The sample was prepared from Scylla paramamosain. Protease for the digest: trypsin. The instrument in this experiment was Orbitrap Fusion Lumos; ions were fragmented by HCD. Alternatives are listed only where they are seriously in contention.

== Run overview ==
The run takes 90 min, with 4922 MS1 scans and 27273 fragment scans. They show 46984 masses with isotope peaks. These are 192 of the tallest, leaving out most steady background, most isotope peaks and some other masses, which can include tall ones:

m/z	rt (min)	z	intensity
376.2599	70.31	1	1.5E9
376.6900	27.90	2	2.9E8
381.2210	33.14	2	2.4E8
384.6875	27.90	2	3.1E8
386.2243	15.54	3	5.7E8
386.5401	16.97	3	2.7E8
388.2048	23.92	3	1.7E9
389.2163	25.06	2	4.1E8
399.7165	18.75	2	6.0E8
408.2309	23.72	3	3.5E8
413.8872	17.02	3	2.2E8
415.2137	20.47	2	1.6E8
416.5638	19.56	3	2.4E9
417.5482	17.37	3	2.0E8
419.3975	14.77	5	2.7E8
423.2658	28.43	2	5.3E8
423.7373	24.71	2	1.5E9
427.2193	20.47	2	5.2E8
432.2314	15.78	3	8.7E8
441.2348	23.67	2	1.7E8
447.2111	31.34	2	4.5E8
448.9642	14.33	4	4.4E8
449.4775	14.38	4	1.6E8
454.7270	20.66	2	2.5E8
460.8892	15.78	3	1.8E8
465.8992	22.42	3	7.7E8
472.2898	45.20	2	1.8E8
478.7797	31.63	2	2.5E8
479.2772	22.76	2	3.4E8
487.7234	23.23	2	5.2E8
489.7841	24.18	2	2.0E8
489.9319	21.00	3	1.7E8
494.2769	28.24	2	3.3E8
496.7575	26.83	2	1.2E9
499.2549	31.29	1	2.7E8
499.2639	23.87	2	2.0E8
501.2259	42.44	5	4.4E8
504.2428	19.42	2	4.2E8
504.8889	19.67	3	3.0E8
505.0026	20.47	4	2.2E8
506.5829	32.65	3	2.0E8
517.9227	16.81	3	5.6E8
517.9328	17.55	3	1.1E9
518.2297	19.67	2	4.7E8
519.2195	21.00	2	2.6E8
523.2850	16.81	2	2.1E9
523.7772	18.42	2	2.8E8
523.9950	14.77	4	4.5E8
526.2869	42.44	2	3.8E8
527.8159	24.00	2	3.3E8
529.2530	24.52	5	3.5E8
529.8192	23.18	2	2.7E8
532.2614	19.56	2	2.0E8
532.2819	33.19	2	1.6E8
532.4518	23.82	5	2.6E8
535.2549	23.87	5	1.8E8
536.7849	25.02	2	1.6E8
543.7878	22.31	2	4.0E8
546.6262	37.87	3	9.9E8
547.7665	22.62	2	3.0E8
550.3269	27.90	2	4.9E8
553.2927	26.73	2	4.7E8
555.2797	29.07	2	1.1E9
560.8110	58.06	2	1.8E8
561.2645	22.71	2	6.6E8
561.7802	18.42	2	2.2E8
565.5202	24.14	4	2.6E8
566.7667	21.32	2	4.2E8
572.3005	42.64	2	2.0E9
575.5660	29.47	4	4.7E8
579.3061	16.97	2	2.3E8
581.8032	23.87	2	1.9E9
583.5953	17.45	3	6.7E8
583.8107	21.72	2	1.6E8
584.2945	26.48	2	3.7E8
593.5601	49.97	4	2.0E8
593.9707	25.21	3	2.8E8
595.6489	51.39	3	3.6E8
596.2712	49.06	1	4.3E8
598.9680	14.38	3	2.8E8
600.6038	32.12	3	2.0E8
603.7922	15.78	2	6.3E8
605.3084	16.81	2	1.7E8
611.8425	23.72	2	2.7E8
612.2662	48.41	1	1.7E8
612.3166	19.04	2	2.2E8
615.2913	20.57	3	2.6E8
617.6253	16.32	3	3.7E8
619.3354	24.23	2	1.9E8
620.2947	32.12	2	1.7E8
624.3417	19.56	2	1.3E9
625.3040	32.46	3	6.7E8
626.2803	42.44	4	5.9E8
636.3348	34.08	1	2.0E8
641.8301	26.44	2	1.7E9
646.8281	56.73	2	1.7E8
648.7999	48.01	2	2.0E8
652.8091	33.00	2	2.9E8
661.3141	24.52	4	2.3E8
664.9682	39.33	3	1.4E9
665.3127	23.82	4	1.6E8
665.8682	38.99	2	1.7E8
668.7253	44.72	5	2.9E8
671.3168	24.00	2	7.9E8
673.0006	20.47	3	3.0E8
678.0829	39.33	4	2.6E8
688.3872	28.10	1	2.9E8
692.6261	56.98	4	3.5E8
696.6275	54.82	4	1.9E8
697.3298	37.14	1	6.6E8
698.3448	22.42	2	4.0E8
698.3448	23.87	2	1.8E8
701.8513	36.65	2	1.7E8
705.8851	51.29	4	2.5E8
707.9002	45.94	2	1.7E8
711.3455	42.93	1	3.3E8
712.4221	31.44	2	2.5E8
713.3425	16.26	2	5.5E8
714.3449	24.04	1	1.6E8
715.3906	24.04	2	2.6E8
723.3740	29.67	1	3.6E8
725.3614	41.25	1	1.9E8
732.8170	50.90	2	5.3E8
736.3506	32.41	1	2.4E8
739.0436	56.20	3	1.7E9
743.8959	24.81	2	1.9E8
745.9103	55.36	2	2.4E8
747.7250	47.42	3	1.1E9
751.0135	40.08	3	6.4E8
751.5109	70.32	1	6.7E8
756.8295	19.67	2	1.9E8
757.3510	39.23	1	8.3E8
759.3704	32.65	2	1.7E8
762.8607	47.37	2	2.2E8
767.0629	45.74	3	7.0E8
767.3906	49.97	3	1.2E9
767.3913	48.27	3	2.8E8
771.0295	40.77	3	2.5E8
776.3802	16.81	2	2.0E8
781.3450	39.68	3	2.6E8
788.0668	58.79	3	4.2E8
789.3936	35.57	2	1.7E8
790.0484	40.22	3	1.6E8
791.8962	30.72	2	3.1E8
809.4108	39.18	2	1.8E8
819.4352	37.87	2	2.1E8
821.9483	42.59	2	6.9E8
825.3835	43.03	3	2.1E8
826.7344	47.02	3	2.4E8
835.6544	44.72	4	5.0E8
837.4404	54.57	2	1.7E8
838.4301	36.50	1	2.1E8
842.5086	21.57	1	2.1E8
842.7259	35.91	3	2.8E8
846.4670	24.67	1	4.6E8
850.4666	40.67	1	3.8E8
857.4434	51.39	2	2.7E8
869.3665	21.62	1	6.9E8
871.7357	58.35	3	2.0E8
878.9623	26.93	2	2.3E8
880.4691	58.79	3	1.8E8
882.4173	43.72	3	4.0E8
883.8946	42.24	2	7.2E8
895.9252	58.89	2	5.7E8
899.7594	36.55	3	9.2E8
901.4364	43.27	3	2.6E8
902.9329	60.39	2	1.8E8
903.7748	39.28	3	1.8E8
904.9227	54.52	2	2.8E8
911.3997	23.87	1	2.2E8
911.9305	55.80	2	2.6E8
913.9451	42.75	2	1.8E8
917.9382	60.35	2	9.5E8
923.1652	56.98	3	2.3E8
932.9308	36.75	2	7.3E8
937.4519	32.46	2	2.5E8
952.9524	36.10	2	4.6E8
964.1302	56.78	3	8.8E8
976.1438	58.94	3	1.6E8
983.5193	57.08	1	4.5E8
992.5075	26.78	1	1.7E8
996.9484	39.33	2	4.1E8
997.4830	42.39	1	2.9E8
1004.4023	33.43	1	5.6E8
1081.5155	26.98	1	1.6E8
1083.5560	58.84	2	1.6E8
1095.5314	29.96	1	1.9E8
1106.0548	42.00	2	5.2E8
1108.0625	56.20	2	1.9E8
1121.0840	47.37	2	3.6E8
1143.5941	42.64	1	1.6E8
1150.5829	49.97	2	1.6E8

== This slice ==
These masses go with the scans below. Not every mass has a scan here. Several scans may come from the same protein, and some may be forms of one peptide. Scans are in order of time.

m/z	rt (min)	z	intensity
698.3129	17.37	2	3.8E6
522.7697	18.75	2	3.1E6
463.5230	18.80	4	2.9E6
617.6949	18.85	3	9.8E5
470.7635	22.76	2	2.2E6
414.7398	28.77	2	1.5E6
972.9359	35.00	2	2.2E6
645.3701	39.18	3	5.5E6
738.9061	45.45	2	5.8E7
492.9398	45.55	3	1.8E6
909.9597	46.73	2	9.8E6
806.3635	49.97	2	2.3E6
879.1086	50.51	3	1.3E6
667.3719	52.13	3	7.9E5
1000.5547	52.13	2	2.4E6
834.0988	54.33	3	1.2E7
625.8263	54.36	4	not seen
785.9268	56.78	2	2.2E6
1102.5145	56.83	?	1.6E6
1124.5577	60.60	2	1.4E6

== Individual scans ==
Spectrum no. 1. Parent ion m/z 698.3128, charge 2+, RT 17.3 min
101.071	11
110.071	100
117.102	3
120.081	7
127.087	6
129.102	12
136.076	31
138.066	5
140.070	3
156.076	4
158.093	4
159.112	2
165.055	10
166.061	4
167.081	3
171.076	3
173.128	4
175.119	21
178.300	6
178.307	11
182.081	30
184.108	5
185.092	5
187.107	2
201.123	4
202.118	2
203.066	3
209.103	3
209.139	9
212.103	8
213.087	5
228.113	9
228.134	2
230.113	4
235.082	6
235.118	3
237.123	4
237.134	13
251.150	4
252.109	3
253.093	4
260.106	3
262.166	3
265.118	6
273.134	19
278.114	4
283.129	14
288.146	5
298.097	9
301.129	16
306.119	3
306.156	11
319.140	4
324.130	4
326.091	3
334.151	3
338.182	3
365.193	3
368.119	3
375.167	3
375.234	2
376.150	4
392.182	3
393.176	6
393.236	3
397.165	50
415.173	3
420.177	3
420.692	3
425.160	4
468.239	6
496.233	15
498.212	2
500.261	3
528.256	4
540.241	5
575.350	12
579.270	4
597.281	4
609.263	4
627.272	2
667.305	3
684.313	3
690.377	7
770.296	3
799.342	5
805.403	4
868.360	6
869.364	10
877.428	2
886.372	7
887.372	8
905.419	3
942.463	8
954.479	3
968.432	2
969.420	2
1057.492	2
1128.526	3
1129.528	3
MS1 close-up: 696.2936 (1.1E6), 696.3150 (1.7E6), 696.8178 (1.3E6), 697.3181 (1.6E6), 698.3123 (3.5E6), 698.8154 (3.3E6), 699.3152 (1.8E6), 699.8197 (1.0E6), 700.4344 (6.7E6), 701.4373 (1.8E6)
Leading candidate: VC(+57.02)HVTSDSVQTY
Probability correct: 99%
Protein: Clotting protein (A0A3G1VUM8)
Fragment annotation: 101.071 -> imm Q; 110.071 -> imm H; 136.076 -> imm Y; 182.081 -> y1; 260.106 -> b2; 265.118 -> y2-18; 283.129 -> y2; 338.182 -> internal HVT; 393.176 -> y3-18; 397.165 -> b3; 468.239 -> a4; 496.233 -> b4; 498.212 -> internal C(+57.02)HVT; 579.270 -> b5-18; 597.281 -> b5; 684.313 -> b6; 799.342 -> b7; 868.360 -> b8-18; 886.372 -> b8

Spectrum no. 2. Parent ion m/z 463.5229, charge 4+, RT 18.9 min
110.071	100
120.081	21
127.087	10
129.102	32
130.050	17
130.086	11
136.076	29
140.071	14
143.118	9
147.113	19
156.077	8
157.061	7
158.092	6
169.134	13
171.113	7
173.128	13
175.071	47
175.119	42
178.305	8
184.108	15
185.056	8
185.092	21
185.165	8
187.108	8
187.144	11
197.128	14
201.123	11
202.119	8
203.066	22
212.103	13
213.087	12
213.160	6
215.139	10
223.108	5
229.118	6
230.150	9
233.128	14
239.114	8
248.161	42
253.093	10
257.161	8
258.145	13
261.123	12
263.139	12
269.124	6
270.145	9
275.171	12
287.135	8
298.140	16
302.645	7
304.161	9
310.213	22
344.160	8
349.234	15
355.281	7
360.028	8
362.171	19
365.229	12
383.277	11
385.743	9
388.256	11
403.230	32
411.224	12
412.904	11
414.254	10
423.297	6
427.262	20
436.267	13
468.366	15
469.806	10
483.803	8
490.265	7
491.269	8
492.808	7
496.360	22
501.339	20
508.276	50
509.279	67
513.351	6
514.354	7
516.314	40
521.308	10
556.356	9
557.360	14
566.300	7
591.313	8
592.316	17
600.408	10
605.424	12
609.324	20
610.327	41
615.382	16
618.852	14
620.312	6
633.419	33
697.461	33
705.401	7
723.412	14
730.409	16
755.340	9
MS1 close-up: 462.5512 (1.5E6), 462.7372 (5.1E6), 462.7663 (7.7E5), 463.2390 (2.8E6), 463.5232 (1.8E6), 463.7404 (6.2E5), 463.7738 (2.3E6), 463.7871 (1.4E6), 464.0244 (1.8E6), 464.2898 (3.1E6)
Leading candidate: RLILHHTLHDVIVER
Probability correct: 99%
Protein: aldehyde dehydrogenase (NAD(+)) (O3P69_015102, A0AAW0T4V3)
Fragment annotation: 110.071 -> imm H; 127.087 -> b2-17^2; 158.092 -> y1-17; 175.119 -> y1; 202.119 -> y3^2; 287.135 -> y2-17; 304.161 -> y2; 355.281 -> a3; 383.277 -> b3; 385.743 -> b6^2; 403.230 -> y3; 412.904 -> b10^3; 427.262 -> b7-18^2; 436.267 -> b7^2; 468.366 -> a4; 483.803 -> b8-18^2; 492.808 -> b8^2; 496.360 -> b4; 516.314 -> y4; 605.424 -> a5; 615.382 -> y5; 618.852 -> b10^2; 633.419 -> b5; 730.409 -> y6

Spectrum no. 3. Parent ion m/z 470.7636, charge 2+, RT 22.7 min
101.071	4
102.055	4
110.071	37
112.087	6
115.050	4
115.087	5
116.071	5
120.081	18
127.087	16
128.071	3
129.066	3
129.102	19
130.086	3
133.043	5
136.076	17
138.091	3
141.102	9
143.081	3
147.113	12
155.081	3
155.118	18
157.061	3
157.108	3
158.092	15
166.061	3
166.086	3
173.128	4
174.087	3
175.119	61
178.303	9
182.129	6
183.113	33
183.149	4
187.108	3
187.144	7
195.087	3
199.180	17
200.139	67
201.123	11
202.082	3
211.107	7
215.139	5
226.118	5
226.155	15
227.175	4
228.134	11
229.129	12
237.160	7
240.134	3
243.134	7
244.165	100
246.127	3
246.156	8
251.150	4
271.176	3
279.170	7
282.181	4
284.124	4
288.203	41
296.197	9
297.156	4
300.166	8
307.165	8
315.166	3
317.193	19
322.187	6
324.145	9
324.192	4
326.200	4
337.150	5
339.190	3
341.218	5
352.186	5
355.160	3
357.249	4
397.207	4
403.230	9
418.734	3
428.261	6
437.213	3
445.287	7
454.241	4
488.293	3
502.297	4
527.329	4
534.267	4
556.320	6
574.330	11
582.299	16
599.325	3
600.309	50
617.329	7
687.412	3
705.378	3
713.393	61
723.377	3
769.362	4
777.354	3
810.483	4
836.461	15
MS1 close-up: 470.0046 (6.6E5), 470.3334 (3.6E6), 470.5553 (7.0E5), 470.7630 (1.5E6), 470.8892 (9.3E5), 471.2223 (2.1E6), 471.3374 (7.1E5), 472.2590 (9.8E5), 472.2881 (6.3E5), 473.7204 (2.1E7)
Leading candidate: NLIPQEAR
Probability correct: 25%
Protein: tRNA-splicing endonuclease subunit Sen54 N-terminal domain-containing protein (O3P69_013837, A0AAW0SQN9), if the peptide is right
Fragment annotation: 101.071 -> imm Q; 102.055 -> imm E; 112.087 -> imm R-17; 157.108 -> y1-18; 158.092 -> y1-17; 175.119 -> y1; 200.139 -> a2; 211.107 -> b2-17; 228.134 -> b2; 229.129 -> y2-17; 246.156 -> y2; 324.192 -> b3-17; 337.150 -> internal PQE-18; 341.218 -> b3; 355.160 -> internal PQE; 582.299 -> y5-18; 600.309 -> y5; 713.393 -> y6

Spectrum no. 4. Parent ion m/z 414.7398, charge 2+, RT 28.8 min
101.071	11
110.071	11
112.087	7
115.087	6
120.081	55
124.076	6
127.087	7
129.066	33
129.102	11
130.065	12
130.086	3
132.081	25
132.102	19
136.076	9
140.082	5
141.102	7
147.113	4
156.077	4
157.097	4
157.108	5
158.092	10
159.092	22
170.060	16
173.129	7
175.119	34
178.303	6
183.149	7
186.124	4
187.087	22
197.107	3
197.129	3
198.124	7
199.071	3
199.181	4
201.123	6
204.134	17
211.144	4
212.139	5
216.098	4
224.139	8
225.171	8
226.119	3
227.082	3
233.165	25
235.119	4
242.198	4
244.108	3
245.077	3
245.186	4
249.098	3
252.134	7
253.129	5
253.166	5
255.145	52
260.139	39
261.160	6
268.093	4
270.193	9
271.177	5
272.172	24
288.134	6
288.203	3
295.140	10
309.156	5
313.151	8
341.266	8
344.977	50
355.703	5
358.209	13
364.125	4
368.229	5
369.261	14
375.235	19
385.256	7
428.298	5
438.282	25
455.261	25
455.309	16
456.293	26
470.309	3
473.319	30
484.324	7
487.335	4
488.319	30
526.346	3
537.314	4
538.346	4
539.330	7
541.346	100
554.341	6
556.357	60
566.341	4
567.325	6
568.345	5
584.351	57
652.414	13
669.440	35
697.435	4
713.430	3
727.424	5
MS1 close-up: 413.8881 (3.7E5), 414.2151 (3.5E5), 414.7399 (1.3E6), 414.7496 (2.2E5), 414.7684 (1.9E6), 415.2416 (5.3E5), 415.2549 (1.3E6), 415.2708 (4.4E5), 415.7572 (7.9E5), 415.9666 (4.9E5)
Leading candidate: TWGVIPR
Probability correct: 99%
Protein: Lysosomal Pro-X carboxypeptidase (O3P69_016575, A0AAW0SXZ5)
Fragment annotation: 112.087 -> imm R-17; 157.108 -> y1-18; 158.092 -> y1-17; 159.092 -> imm W; 175.119 -> y1; 255.145 -> y2-17; 260.139 -> a2; 271.177 -> y5^2; 272.172 -> y2; 288.134 -> b2; 355.703 -> y6-17^2; 368.229 -> y3-17; 385.256 -> y3; 484.324 -> y4; 541.346 -> y5; 727.424 -> y6

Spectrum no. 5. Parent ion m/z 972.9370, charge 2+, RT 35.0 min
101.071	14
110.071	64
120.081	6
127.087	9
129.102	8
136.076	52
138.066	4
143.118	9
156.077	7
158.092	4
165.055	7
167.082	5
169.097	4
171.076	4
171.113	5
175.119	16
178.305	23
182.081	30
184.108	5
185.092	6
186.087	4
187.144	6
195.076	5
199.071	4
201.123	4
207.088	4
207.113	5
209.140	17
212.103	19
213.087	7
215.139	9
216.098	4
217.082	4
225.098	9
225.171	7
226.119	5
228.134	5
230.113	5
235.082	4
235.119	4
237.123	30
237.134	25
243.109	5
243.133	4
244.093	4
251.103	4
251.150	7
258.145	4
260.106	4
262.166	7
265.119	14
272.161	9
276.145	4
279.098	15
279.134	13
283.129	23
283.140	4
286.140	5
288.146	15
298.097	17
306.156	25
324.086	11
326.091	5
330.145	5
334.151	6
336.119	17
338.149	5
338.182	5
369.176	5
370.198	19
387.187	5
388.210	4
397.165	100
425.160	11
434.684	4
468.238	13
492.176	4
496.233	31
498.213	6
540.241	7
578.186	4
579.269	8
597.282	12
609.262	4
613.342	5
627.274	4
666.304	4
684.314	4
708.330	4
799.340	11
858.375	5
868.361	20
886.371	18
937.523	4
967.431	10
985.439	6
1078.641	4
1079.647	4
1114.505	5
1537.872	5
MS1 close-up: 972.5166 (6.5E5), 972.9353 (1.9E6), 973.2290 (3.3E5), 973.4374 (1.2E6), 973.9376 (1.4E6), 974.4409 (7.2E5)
Against scan 1, the neutral mass is about 549.25 Da heavier. The peaks in common include scan 1's b3, b4, b5, b6, b7, b8, y1 and y2.
Leading candidate: VC(+57.02)HVTSDSVQTYDGLTY
Probability correct: 99%
Protein: Clotting protein (A0A3G1VUM8)
Fragment annotation: 101.071 -> imm Q; 110.071 -> imm H; 136.076 -> imm Y; 182.081 -> y1; 260.106 -> b2; 265.119 -> y2-18; 272.161 -> internal GLT; 283.129 -> y2; 286.140 -> internal DGL; 336.119 -> internal YDG; 338.182 -> internal HVT; 387.187 -> internal DGLT; 397.165 -> b3; 434.684 -> b8-18^2; 468.238 -> a4; 496.233 -> b4; 498.213 -> internal C(+57.02)HVT; 579.269 -> b5-18; 597.282 -> b5; 666.304 -> b6-18; 684.314 -> b6; 799.340 -> b7; 858.375 -> a8; 868.361 -> b8-18; 886.371 -> b8; 967.431 -> b9-18; 985.439 -> b9

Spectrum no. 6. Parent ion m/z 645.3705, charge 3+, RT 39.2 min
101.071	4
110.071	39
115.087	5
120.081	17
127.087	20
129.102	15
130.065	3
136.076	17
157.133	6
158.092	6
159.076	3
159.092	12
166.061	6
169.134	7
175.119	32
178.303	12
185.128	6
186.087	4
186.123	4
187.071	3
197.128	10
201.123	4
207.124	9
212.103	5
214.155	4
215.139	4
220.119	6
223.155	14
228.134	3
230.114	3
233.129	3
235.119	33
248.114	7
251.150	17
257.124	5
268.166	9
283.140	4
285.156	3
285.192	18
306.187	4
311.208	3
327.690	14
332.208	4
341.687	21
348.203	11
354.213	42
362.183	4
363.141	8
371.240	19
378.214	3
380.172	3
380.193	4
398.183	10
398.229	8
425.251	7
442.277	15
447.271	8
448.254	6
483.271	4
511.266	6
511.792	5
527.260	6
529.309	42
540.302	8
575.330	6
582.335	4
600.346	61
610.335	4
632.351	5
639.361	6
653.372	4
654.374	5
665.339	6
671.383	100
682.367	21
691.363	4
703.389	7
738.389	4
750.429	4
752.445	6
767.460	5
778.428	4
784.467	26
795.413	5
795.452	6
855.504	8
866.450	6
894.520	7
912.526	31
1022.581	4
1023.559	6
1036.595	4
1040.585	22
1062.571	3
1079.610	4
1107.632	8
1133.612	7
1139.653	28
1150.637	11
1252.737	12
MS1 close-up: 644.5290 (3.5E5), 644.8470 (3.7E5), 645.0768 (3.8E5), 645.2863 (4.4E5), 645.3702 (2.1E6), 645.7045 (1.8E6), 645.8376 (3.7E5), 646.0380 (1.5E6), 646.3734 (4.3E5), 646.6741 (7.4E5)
Leading candidate: IK(+43.01)YPHIVQGAIAASAPVR
Probability correct: 85%
Alternatives: (+43.01)-IKYPHIVQGAIAASAPVR (5%)
Protein: Lysosomal Pro-X carboxypeptidase (O3P69_016575, A0AAW0SXZ5)
Fragment annotation under the best match: 101.071 -> imm Q; 110.071 -> imm H; 136.076 -> imm Y; 157.133 -> internal AI-28; 158.092 -> y1-17; 159.076 -> internal AS; 169.134 -> internal PV-28; 175.119 -> y1; 185.128 -> internal AI; 186.087 -> internal QG; 186.123 -> y3^2; 197.128 -> internal PV; 207.124 -> internal PH-28; 212.103 -> internal AAS-18; 223.155 -> internal HI-28; 228.134 -> internal VQ; 230.114 -> internal AAS; 235.119 -> internal PH; 251.150 -> internal HI; 257.124 -> internal QGA; 268.166 -> b2-17; 285.156 -> internal VQG; 285.192 -> b2; 341.687 -> b5^2; 348.203 -> internal PHI; 354.213 -> y3-17; 371.240 -> y3; 398.183 -> internal YPH; 398.229 -> b6^2; 425.251 -> y4-17; 442.277 -> y4; 447.271 -> internal PHIV; 448.254 -> b3; 511.266 -> internal YPHI; 511.792 -> b8^2; 529.309 -> y5; 540.302 -> b9^2; 575.330 -> internal PHIVQ; 582.335 -> y6-18; 600.346 -> y6; 632.351 -> internal PHIVQG; 639.361 -> prec-18^3; 653.372 -> y7-18; 654.374 -> a5; 665.339 -> b5-17; 671.383 -> y7; 682.367 -> b5; 767.460 -> a6; 778.428 -> b6-17; 784.467 -> y8; 795.452 -> b6; 855.504 -> y9; 894.520 -> b7; 912.526 -> y10; 1022.581 -> b8; 1023.559 -> y11-17; 1040.585 -> y11; 1062.571 -> b9-17; 1133.612 -> b10-17; 1139.653 -> y12; 1150.637 -> b10; 1252.737 -> y13

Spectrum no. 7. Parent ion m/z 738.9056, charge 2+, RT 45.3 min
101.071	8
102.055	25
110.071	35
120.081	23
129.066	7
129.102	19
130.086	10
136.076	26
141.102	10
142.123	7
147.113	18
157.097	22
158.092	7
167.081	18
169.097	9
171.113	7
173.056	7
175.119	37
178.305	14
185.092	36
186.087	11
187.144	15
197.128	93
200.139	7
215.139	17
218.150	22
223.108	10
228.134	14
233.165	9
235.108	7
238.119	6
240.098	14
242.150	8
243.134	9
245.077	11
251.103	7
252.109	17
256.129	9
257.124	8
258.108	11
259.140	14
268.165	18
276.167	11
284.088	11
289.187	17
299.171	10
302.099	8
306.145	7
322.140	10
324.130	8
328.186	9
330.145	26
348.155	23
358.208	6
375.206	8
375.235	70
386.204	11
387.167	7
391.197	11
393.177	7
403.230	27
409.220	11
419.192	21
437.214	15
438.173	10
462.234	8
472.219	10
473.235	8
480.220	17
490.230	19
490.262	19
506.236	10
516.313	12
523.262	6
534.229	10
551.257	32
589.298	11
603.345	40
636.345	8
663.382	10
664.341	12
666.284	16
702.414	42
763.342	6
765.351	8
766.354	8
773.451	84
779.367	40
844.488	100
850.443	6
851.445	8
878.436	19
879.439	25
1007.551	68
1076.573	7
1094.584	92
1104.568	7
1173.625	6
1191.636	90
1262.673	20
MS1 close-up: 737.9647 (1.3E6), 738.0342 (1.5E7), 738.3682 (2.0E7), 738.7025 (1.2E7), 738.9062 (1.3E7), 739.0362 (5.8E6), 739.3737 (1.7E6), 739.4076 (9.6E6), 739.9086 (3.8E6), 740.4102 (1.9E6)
Leading candidate: LTAPSYAAVIDVTR
Probability correct: 99%
Protein: Clotting protein (A0A3G1VUM8)
Fragment annotation: 136.076 -> imm Y; 141.102 -> internal AP-28; 157.097 -> internal PS-28; 158.092 -> y1-17; 167.081 -> internal PS-18; 169.097 -> internal AP; 171.113 -> internal AV; 175.119 -> y1; 185.092 -> internal PS; 187.144 -> a2; 197.128 -> b2-18; 215.139 -> b2; 223.108 -> internal SY-28; 235.108 -> internal YA; 238.119 -> internal APS-18; 242.150 -> internal AAV; 251.103 -> internal SY; 256.129 -> internal APS; 259.140 -> y2-17; 268.165 -> b3-18; 276.167 -> y2; 306.145 -> internal YAA; 322.140 -> internal SYA; 328.186 -> internal VID; 330.145 -> internal PSY-18; 348.155 -> internal PSY; 358.208 -> y3-17; 375.235 -> y3; 393.177 -> internal SYAA; 419.192 -> internal APSY; 473.235 -> y4-17; 490.230 -> internal PSYAA; 490.262 -> y4; 589.298 -> internal PSYAAV; 603.345 -> y5; 702.414 -> y6; 773.451 -> y7; 844.488 -> y8; 1007.551 -> y9; 1076.573 -> y10-18; 1094.584 -> y10; 1173.625 -> y11-18; 1191.636 -> y11; 1262.673 -> y12

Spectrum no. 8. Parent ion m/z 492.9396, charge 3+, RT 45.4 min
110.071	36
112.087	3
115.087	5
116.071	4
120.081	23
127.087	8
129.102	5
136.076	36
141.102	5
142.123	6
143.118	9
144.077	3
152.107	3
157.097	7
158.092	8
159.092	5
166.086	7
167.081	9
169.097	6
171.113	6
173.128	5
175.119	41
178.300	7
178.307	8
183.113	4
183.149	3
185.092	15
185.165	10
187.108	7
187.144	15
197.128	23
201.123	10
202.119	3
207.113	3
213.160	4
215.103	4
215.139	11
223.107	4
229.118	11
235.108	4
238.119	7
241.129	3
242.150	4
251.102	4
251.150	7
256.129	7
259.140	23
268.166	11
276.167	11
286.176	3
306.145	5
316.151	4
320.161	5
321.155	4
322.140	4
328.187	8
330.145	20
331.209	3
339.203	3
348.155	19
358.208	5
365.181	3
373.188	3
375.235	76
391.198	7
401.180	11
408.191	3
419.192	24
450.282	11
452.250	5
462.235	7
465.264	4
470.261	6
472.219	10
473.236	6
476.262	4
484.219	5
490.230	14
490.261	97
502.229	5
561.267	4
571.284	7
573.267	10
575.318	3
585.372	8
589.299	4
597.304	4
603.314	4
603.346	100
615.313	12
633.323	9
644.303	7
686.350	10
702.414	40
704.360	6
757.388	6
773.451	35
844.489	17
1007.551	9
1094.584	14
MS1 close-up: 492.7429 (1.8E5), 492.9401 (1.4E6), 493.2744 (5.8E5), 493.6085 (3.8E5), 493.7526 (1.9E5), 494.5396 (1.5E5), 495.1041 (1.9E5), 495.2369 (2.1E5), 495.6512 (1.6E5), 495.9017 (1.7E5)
Same neutral mass as scan 7, at another charge and at about the same time. Recurring here: that scan's y3, y4, y5, y6, y7, y8, y9 and y10.
Leading candidate: LTAPSYAAVIDVTR
Probability correct: 99%
Protein: Clotting protein (A0A3G1VUM8)
Fragment annotation: 112.087 -> imm R-17; 136.076 -> imm Y; 141.102 -> internal AP-28; 143.118 -> internal AV-28; 157.097 -> internal PS-28; 158.092 -> y1-17; 167.081 -> internal PS-18; 169.097 -> internal AP; 171.113 -> internal AV; 173.128 -> internal VT-28; 175.119 -> y1; 183.113 -> internal VT-18; 185.092 -> internal PS; 185.165 -> internal VI-28; 187.108 -> internal DV-28; 187.144 -> a2; 197.128 -> b2-18; 201.123 -> internal VT; 207.113 -> internal YA-28; 213.160 -> internal VI; 215.103 -> internal DV; 215.139 -> b2; 223.107 -> internal SY-28; 229.118 -> internal ID; 235.108 -> internal YA; 238.119 -> internal APS-18; 242.150 -> internal AAV; 251.102 -> internal SY; 256.129 -> internal APS; 259.140 -> y2-17; 268.166 -> b3-18; 276.167 -> y2; 286.176 -> b3; 306.145 -> internal YAA; 316.151 -> internal DVT; 322.140 -> internal SYA; 328.187 -> internal VID; 330.145 -> internal PSY-18; 348.155 -> internal PSY; 358.208 -> y3-17; 375.235 -> y3; 419.192 -> internal APSY; 452.250 -> b5-18; 470.261 -> b5; 473.236 -> y4-17; 490.230 -> internal PSYAA; 490.261 -> y4; 589.299 -> internal PSYAAV; 603.346 -> y5; 615.313 -> b6-18; 633.323 -> b6; 686.350 -> b7-18; 702.414 -> y6; 704.360 -> b7; 757.388 -> b8-18; 773.451 -> y7; 844.489 -> y8; 1007.551 -> y9; 1094.584 -> y10

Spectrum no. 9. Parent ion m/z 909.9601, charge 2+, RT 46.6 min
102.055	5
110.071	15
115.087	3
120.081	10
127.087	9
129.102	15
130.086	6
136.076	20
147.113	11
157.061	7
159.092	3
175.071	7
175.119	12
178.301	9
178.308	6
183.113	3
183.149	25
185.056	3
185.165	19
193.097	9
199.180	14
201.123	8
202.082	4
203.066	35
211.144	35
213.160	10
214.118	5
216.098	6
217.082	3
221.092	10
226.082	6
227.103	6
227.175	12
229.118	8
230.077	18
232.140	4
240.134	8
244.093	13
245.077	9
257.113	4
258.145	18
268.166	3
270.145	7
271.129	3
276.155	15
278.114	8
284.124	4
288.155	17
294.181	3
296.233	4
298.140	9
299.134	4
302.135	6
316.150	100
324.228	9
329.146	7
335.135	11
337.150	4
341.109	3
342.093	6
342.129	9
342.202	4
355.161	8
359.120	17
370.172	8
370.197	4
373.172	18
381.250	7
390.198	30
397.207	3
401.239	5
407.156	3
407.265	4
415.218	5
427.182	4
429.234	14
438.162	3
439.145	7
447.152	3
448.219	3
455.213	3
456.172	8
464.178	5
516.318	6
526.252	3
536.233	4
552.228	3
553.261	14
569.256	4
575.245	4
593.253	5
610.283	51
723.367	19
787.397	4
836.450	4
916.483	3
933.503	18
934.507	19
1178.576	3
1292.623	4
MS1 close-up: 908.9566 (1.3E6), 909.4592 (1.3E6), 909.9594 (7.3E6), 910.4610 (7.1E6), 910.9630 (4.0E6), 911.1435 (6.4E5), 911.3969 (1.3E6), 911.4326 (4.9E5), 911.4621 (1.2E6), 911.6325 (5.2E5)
Leading candidate: SDILVNDEPLIGYNEK
Probability correct: 99%
Protein: Clotting protein (A0A3G1VUM8)
Fragment annotation: 102.055 -> imm E; 129.102 -> y1-18; 130.086 -> y1-17; 136.076 -> imm Y; 147.113 -> y1; 175.071 -> a2; 183.149 -> internal PL-28; 185.056 -> b2-18; 185.165 -> internal LV-28; 193.097 -> internal GY-28; 199.180 -> internal IL-28; 201.123 -> internal DI-28; 202.082 -> internal ND-28; 203.066 -> b2; 211.144 -> internal PL; 213.160 -> internal LV; 214.118 -> internal VN; 216.098 -> internal NE-28; 217.082 -> internal DE-28; 221.092 -> internal GY; 226.082 -> internal NE-18; 227.103 -> internal EP; 227.175 -> internal IL; 229.118 -> internal DI; 230.077 -> internal ND; 244.093 -> internal NE; 245.077 -> internal DE; 258.145 -> y2-18; 276.155 -> y2; 278.114 -> internal YN; 288.155 -> a3; 298.140 -> b3-18; 316.150 -> b3; 324.228 -> internal PLI; 329.146 -> internal VND; 335.135 -> internal GYN; 341.109 -> internal NDE-18; 342.129 -> internal DEP; 342.202 -> internal DIL; 359.120 -> internal NDE; 373.172 -> y3-17; 381.250 -> internal PLIG; 390.198 -> y3; 401.239 -> a4; 407.156 -> internal YNE; 429.234 -> b4; 448.219 -> internal IGYN; 455.213 -> internal DEPL; 456.172 -> internal NDEP; 464.178 -> internal GYNE; 536.233 -> y4-17; 553.261 -> y4; 593.253 -> y5-17; 610.283 -> y5; 723.367 -> y6; 836.450 -> y7; 916.483 -> y8-17; 933.503 -> y8; 934.507 -> y8+i

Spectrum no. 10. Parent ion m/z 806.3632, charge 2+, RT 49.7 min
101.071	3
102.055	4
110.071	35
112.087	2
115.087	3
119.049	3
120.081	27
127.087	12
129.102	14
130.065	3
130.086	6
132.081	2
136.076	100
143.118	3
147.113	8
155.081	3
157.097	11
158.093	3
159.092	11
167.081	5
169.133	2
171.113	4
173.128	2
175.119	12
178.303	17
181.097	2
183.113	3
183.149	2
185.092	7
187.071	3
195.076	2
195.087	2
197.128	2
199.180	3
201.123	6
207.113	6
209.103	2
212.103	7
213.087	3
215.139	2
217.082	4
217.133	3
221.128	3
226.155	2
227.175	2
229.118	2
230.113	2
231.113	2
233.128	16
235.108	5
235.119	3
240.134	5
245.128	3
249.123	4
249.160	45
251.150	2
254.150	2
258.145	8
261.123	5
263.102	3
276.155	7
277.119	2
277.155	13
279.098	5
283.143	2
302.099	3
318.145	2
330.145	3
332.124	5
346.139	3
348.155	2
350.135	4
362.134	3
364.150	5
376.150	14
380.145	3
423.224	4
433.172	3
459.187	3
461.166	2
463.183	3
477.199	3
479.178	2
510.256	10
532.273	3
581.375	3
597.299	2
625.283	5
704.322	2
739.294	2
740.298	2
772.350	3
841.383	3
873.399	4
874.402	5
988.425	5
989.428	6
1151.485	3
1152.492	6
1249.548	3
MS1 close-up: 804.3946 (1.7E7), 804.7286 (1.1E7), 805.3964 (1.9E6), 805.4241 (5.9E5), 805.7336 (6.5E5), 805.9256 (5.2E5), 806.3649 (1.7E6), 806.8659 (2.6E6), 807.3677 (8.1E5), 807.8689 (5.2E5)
Leading candidate: YLSPYDTFDSFEK
Probability correct: 99%
Protein: Clotting protein (A0A3G1VUM8)
Fragment annotation: 102.055 -> imm E; 120.081 -> imm F; 129.102 -> y1-18; 130.086 -> y1-17; 136.076 -> imm Y; 147.113 -> y1; 249.160 -> a2; 258.145 -> y2-18; 276.155 -> y2; 277.155 -> b2; 330.145 -> internal SPY-18; 332.124 -> internal FDS-18; 346.139 -> internal DTF-18; 348.155 -> internal SPY; 350.135 -> internal FDS; 362.134 -> internal YDT-18; 364.150 -> internal DTF; 376.150 -> internal PYD; 380.145 -> internal YDT; 423.224 -> y3; 463.183 -> internal SPYD; 477.199 -> internal PYDT; 479.178 -> internal DTFD; 510.256 -> y4; 625.283 -> y5; 739.294 -> internal PYDTFD; 772.350 -> y6; 873.399 -> y7; 988.425 -> y8; 989.428 -> y8+i; 1151.485 -> y9

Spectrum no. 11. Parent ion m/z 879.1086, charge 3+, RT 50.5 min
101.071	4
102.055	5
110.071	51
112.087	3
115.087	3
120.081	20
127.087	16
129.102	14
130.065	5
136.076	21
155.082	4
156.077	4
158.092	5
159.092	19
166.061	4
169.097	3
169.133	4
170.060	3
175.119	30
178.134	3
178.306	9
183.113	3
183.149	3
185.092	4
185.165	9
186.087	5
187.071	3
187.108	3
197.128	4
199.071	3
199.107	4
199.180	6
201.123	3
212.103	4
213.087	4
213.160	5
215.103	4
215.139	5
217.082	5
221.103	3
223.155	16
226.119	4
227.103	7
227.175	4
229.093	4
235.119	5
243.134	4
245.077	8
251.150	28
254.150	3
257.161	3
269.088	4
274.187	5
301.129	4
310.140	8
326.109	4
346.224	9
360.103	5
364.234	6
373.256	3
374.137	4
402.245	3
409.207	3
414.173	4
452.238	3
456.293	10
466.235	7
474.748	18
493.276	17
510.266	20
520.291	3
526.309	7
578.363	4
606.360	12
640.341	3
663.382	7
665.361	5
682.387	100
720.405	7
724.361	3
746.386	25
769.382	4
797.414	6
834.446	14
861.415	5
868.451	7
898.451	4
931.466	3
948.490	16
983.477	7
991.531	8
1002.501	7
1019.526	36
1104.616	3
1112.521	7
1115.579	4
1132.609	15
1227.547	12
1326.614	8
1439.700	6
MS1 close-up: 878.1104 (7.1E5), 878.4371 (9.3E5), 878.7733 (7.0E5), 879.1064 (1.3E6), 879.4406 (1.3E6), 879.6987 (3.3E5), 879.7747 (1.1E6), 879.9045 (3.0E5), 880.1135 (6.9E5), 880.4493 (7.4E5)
Leading candidate: HLLELGGNNAIIVDEDADPEM(+15.99)VVR
Probability correct: 99%
Protein: aldehyde dehydrogenase (NAD(+)) (O3P69_015102, A0AAW0T4V3)
Fragment annotation: 102.055 -> imm E; 110.071 -> imm H; 112.087 -> imm R-17; 158.092 -> y1-17; 175.119 -> y1; 185.092 -> internal DP-28; 185.165 -> internal IV-28; 186.087 -> internal NA; 187.071 -> internal DA; 187.108 -> internal VD-28; 199.107 -> internal PE-28; 199.180 -> internal LL-28; 213.087 -> internal DP; 213.160 -> internal IV; 215.103 -> internal VD; 215.139 -> internal LE-28; 217.082 -> internal DE-28; 223.155 -> a2; 227.103 -> internal PE; 227.175 -> internal LL; 229.093 -> internal NN; 243.134 -> internal LE; 245.077 -> internal DE; 251.150 -> b2; 257.161 -> y2-17; 274.187 -> y2; 346.224 -> b3-18; 360.103 -> internal DED; 364.234 -> b3; 373.256 -> y3; 374.137 -> internal PEM(+15.99); 456.293 -> y4-64; 466.235 -> b9-17^2; 474.748 -> b9^2; 493.276 -> b4; 510.266 -> b10^2; 520.291 -> y4; 578.363 -> a5; 606.360 -> b5; 663.382 -> b6; 682.387 -> y6-64; 720.405 -> b7; 746.386 -> y6; 797.414 -> y7-64; 834.446 -> b8; 861.415 -> y7; 868.451 -> y8-64; 931.466 -> b9-17; 948.490 -> b9; 983.477 -> y9-64; 991.531 -> a10; 1002.501 -> b10-17; 1019.526 -> b10; 1104.616 -> a11; 1112.521 -> y10-64; 1115.579 -> b11-17; 1132.609 -> b11; 1227.547 -> y11-64; 1326.614 -> y12-64; 1439.700 -> y13-64

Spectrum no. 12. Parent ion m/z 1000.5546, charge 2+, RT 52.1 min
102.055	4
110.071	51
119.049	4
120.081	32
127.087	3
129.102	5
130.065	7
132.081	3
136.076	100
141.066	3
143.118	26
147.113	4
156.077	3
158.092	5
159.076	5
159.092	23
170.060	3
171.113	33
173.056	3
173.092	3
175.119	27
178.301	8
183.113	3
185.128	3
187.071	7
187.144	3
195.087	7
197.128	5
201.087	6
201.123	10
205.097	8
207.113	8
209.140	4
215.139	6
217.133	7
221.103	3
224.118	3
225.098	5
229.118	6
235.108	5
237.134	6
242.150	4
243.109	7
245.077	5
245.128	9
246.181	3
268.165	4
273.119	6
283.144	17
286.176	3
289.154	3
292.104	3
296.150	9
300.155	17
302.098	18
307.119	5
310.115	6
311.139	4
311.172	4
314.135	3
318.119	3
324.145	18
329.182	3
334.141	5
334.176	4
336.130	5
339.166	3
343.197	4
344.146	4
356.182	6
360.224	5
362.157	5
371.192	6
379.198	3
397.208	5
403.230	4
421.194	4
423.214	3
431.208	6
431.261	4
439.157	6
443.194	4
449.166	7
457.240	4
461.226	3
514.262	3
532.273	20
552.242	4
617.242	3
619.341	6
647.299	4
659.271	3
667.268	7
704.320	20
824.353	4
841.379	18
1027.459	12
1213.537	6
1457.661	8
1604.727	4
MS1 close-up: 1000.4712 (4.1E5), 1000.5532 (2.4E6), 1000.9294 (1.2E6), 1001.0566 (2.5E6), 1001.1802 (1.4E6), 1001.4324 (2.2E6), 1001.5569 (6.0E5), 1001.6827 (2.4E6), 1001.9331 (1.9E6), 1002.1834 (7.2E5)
Leading candidate: AVEALTLNQLQSLSTANVK
Probability correct: 90%
Protein: Clotting protein (A0A3G1VUM8)
Fragment annotation: 102.055 -> imm E; 129.102 -> y1-18; 143.118 -> a2; 147.113 -> y1; 171.113 -> b2; 246.181 -> y2; 300.155 -> b3; 343.197 -> y3-17; 360.224 -> y3; 371.192 -> b4; 431.261 -> y4; 619.341 -> y6

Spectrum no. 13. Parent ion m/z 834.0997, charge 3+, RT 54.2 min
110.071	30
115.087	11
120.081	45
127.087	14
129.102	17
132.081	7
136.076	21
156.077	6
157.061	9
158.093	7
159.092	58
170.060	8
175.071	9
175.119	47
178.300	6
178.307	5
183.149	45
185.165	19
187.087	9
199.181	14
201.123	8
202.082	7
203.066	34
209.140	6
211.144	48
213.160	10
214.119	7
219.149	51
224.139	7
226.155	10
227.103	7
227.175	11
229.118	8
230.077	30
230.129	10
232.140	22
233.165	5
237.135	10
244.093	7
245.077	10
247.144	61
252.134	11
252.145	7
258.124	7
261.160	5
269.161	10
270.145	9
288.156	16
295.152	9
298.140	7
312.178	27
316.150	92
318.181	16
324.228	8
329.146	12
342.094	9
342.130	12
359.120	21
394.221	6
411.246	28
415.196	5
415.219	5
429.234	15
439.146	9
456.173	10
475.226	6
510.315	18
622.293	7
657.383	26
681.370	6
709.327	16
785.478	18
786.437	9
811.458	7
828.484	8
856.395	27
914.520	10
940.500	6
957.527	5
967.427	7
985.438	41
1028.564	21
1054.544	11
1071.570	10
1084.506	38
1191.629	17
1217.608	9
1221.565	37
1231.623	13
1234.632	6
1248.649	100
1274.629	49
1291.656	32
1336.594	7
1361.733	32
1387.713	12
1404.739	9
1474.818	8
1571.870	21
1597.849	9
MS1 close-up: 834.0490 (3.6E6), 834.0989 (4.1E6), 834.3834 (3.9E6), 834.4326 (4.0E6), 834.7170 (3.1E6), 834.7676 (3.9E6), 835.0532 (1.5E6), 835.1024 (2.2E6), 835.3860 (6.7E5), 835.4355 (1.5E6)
Leading candidate: unknown

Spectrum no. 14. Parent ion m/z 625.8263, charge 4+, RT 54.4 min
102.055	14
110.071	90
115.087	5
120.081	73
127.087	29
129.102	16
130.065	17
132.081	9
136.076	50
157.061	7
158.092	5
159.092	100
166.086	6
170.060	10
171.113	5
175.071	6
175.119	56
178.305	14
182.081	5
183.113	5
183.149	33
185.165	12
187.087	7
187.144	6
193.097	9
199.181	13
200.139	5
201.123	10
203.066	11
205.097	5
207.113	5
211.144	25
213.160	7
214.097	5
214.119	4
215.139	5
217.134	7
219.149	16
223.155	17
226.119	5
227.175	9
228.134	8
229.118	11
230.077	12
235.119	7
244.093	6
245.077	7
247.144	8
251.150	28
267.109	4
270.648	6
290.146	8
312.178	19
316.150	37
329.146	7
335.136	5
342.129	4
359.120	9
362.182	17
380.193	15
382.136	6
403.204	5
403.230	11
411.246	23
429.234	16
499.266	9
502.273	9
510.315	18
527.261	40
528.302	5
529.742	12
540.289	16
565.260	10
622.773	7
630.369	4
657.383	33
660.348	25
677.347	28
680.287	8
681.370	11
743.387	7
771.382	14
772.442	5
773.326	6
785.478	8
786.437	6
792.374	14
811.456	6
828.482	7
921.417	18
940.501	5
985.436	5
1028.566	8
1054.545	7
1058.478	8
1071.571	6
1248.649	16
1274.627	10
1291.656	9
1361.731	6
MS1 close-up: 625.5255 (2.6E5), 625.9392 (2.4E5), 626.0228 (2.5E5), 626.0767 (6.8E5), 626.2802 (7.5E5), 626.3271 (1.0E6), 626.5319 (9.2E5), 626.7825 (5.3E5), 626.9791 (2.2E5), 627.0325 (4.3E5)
Leading candidate: not identified

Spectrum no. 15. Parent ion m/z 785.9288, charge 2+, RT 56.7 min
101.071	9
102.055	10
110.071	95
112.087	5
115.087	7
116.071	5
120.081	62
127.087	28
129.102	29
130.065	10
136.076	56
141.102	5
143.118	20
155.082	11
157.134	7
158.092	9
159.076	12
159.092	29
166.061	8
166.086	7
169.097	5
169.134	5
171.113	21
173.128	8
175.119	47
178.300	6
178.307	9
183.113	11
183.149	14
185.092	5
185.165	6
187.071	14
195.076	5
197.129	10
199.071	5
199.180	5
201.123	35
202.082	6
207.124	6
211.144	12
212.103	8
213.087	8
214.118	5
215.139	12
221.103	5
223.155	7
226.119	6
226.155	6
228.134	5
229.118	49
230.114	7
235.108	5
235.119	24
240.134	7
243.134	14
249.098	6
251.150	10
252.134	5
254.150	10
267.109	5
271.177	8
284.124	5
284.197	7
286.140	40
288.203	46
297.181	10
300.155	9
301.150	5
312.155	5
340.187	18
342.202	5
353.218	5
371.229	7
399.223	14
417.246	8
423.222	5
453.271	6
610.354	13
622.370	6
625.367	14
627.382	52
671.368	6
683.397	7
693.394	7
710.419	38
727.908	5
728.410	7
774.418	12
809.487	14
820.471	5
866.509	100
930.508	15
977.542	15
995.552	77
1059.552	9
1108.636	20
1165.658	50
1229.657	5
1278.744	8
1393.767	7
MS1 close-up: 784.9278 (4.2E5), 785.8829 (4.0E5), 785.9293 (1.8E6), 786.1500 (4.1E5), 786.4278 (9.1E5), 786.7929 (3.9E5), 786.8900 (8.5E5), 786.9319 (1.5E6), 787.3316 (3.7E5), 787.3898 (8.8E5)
Leading candidate: IDLGLEGVM(+15.99)PLEIR
Probability correct: 99%
Protein: Methanethiol oxidase (O3P69_017944, A0AAW0TJJ4)
Fragment annotation: 102.055 -> imm E; 112.087 -> imm R-17; 158.092 -> y1-17; 175.119 -> y1; 201.123 -> a2; 229.118 -> b2; 271.177 -> y2-17; 284.197 -> internal LGL; 286.140 -> internal DLG; 288.203 -> y2; 300.155 -> internal GLE; 340.187 -> internal PLE; 342.202 -> b3; 371.229 -> a4; 399.223 -> b4; 417.246 -> y3; 453.271 -> internal PLEI; 610.354 -> y5-17; 627.382 -> y5; 710.419 -> y6-64; 774.418 -> y6; 809.487 -> y7-64; 866.509 -> y8-64; 930.508 -> y8; 995.552 -> y9-64; 1059.552 -> y9; 1108.636 -> y10-64; 1165.658 -> y11-64; 1229.657 -> y11; 1278.744 -> y12-64; 1393.767 -> y13-64

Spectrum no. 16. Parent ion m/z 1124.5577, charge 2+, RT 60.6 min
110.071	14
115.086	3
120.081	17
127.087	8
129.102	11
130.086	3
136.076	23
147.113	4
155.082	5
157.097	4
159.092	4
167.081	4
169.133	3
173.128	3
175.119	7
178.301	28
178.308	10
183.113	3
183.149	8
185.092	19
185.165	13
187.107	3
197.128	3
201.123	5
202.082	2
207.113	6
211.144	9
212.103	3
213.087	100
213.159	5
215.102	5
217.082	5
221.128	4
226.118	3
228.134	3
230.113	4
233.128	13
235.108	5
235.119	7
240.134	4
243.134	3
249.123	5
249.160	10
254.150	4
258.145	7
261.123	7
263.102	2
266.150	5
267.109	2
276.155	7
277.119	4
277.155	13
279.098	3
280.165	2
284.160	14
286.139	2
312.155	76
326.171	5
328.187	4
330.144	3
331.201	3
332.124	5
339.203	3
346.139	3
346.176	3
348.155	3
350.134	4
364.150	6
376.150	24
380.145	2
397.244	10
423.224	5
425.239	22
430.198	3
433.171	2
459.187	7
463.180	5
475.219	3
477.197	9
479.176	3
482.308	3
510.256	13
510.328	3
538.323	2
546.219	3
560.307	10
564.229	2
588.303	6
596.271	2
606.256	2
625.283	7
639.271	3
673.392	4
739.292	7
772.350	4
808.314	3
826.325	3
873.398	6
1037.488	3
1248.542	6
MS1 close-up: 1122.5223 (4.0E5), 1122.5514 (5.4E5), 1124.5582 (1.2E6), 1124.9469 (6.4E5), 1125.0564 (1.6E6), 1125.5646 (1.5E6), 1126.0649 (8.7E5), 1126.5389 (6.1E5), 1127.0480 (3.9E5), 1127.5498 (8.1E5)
Compared with scan 10, this peptide measures about 636.39 Da heavier. Shared peaks include that scan's y1, y2, y3, y4, y5, y6 and y7.
Leading candidate: LVPDVLYLSPYDTFDSFEK
Probability correct: 98%
Protein: Clotting protein (A0A3G1VUM8)
Fragment annotation: 120.081 -> imm F; 129.102 -> y1-18; 130.086 -> y1-17; 136.076 -> imm Y; 147.113 -> y1; 185.165 -> a2; 213.159 -> b2; 258.145 -> y2-18; 276.155 -> y2; 397.244 -> a4; 423.224 -> y3; 425.239 -> b4; 510.256 -> y4; 625.283 -> y5; 772.350 -> y6; 873.398 -> y7; 1248.542 -> y10

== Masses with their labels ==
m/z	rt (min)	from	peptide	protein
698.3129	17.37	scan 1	VC(+57.02)HVTSDSVQTY	Clotting protein (A0A3G1VUM8)
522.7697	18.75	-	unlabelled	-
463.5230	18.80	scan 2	RLILHHTLHDVIVER	aldehyde dehydrogenase (NAD(+)) (A0AAW0T4V3)
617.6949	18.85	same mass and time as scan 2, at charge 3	RLILHHTLHDVIVER	aldehyde dehydrogenase (NAD(+)) (A0AAW0T4V3)
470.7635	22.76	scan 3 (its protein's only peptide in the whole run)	NLIPQEAR (only a guess)	tRNA-splicing endonuclease subunit Sen54 N-terminal domain-containing protein (A0AAW0SQN9), if the peptide is right (rests on one peptide)
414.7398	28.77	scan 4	TWGVIPR	Lysosomal Pro-X carboxypeptidase (A0AAW0SXZ5)
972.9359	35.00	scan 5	VC(+57.02)HVTSDSVQTYDGLTY	Clotting protein (A0A3G1VUM8)
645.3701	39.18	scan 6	IK(+43.01)YPHIVQGAIAASAPVR (site uncertain)	Lysosomal Pro-X carboxypeptidase (A0AAW0SXZ5)
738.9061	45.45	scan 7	LTAPSYAAVIDVTR	Clotting protein (A0A3G1VUM8)
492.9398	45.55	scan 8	LTAPSYAAVIDVTR	Clotting protein (A0A3G1VUM8)
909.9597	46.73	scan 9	SDILVNDEPLIGYNEK	Clotting protein (A0A3G1VUM8)
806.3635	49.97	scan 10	YLSPYDTFDSFEK	Clotting protein (A0A3G1VUM8)
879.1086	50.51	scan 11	HLLELGGNNAIIVDEDADPEM(+15.99)VVR	aldehyde dehydrogenase (NAD(+)) (A0AAW0T4V3)
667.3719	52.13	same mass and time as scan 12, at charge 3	AVEALTLNQLQSLSTANVK	Clotting protein (A0A3G1VUM8)
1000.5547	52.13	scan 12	AVEALTLNQLQSLSTANVK	Clotting protein (A0A3G1VUM8)
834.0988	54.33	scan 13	unlabelled	-
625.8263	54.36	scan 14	unlabelled	-
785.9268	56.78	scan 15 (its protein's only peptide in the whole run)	IDLGLEGVM(+15.99)PLEIR	Methanethiol oxidase (A0AAW0TJJ4) (rests on one peptide)
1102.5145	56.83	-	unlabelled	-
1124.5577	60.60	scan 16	LVPDVLYLSPYDTFDSFEK	Clotting protein (A0A3G1VUM8)

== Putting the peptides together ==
- Scans 1, 5, 7, 8, 9, 10, 12 and 16: 7 peptides of Clotting protein (A0A3G1VUM8). These scans cover residues 1289-1307, 1342-1377 and 1423-1452 of its 1537 residues.
- Scans 2 and 11: 2 peptides of aldehyde dehydrogenase (NAD(+)) (O3P69_015102, A0AAW0T4V3). These scans cover residues 292-315 and 334-348 of its 540 residues.
- Scans 4 and 6: 2 peptides of Lysosomal Pro-X carboxypeptidase (O3P69_016575, A0AAW0SXZ5). These scans cover residues 167-184 and 347-353 of its 443 residues.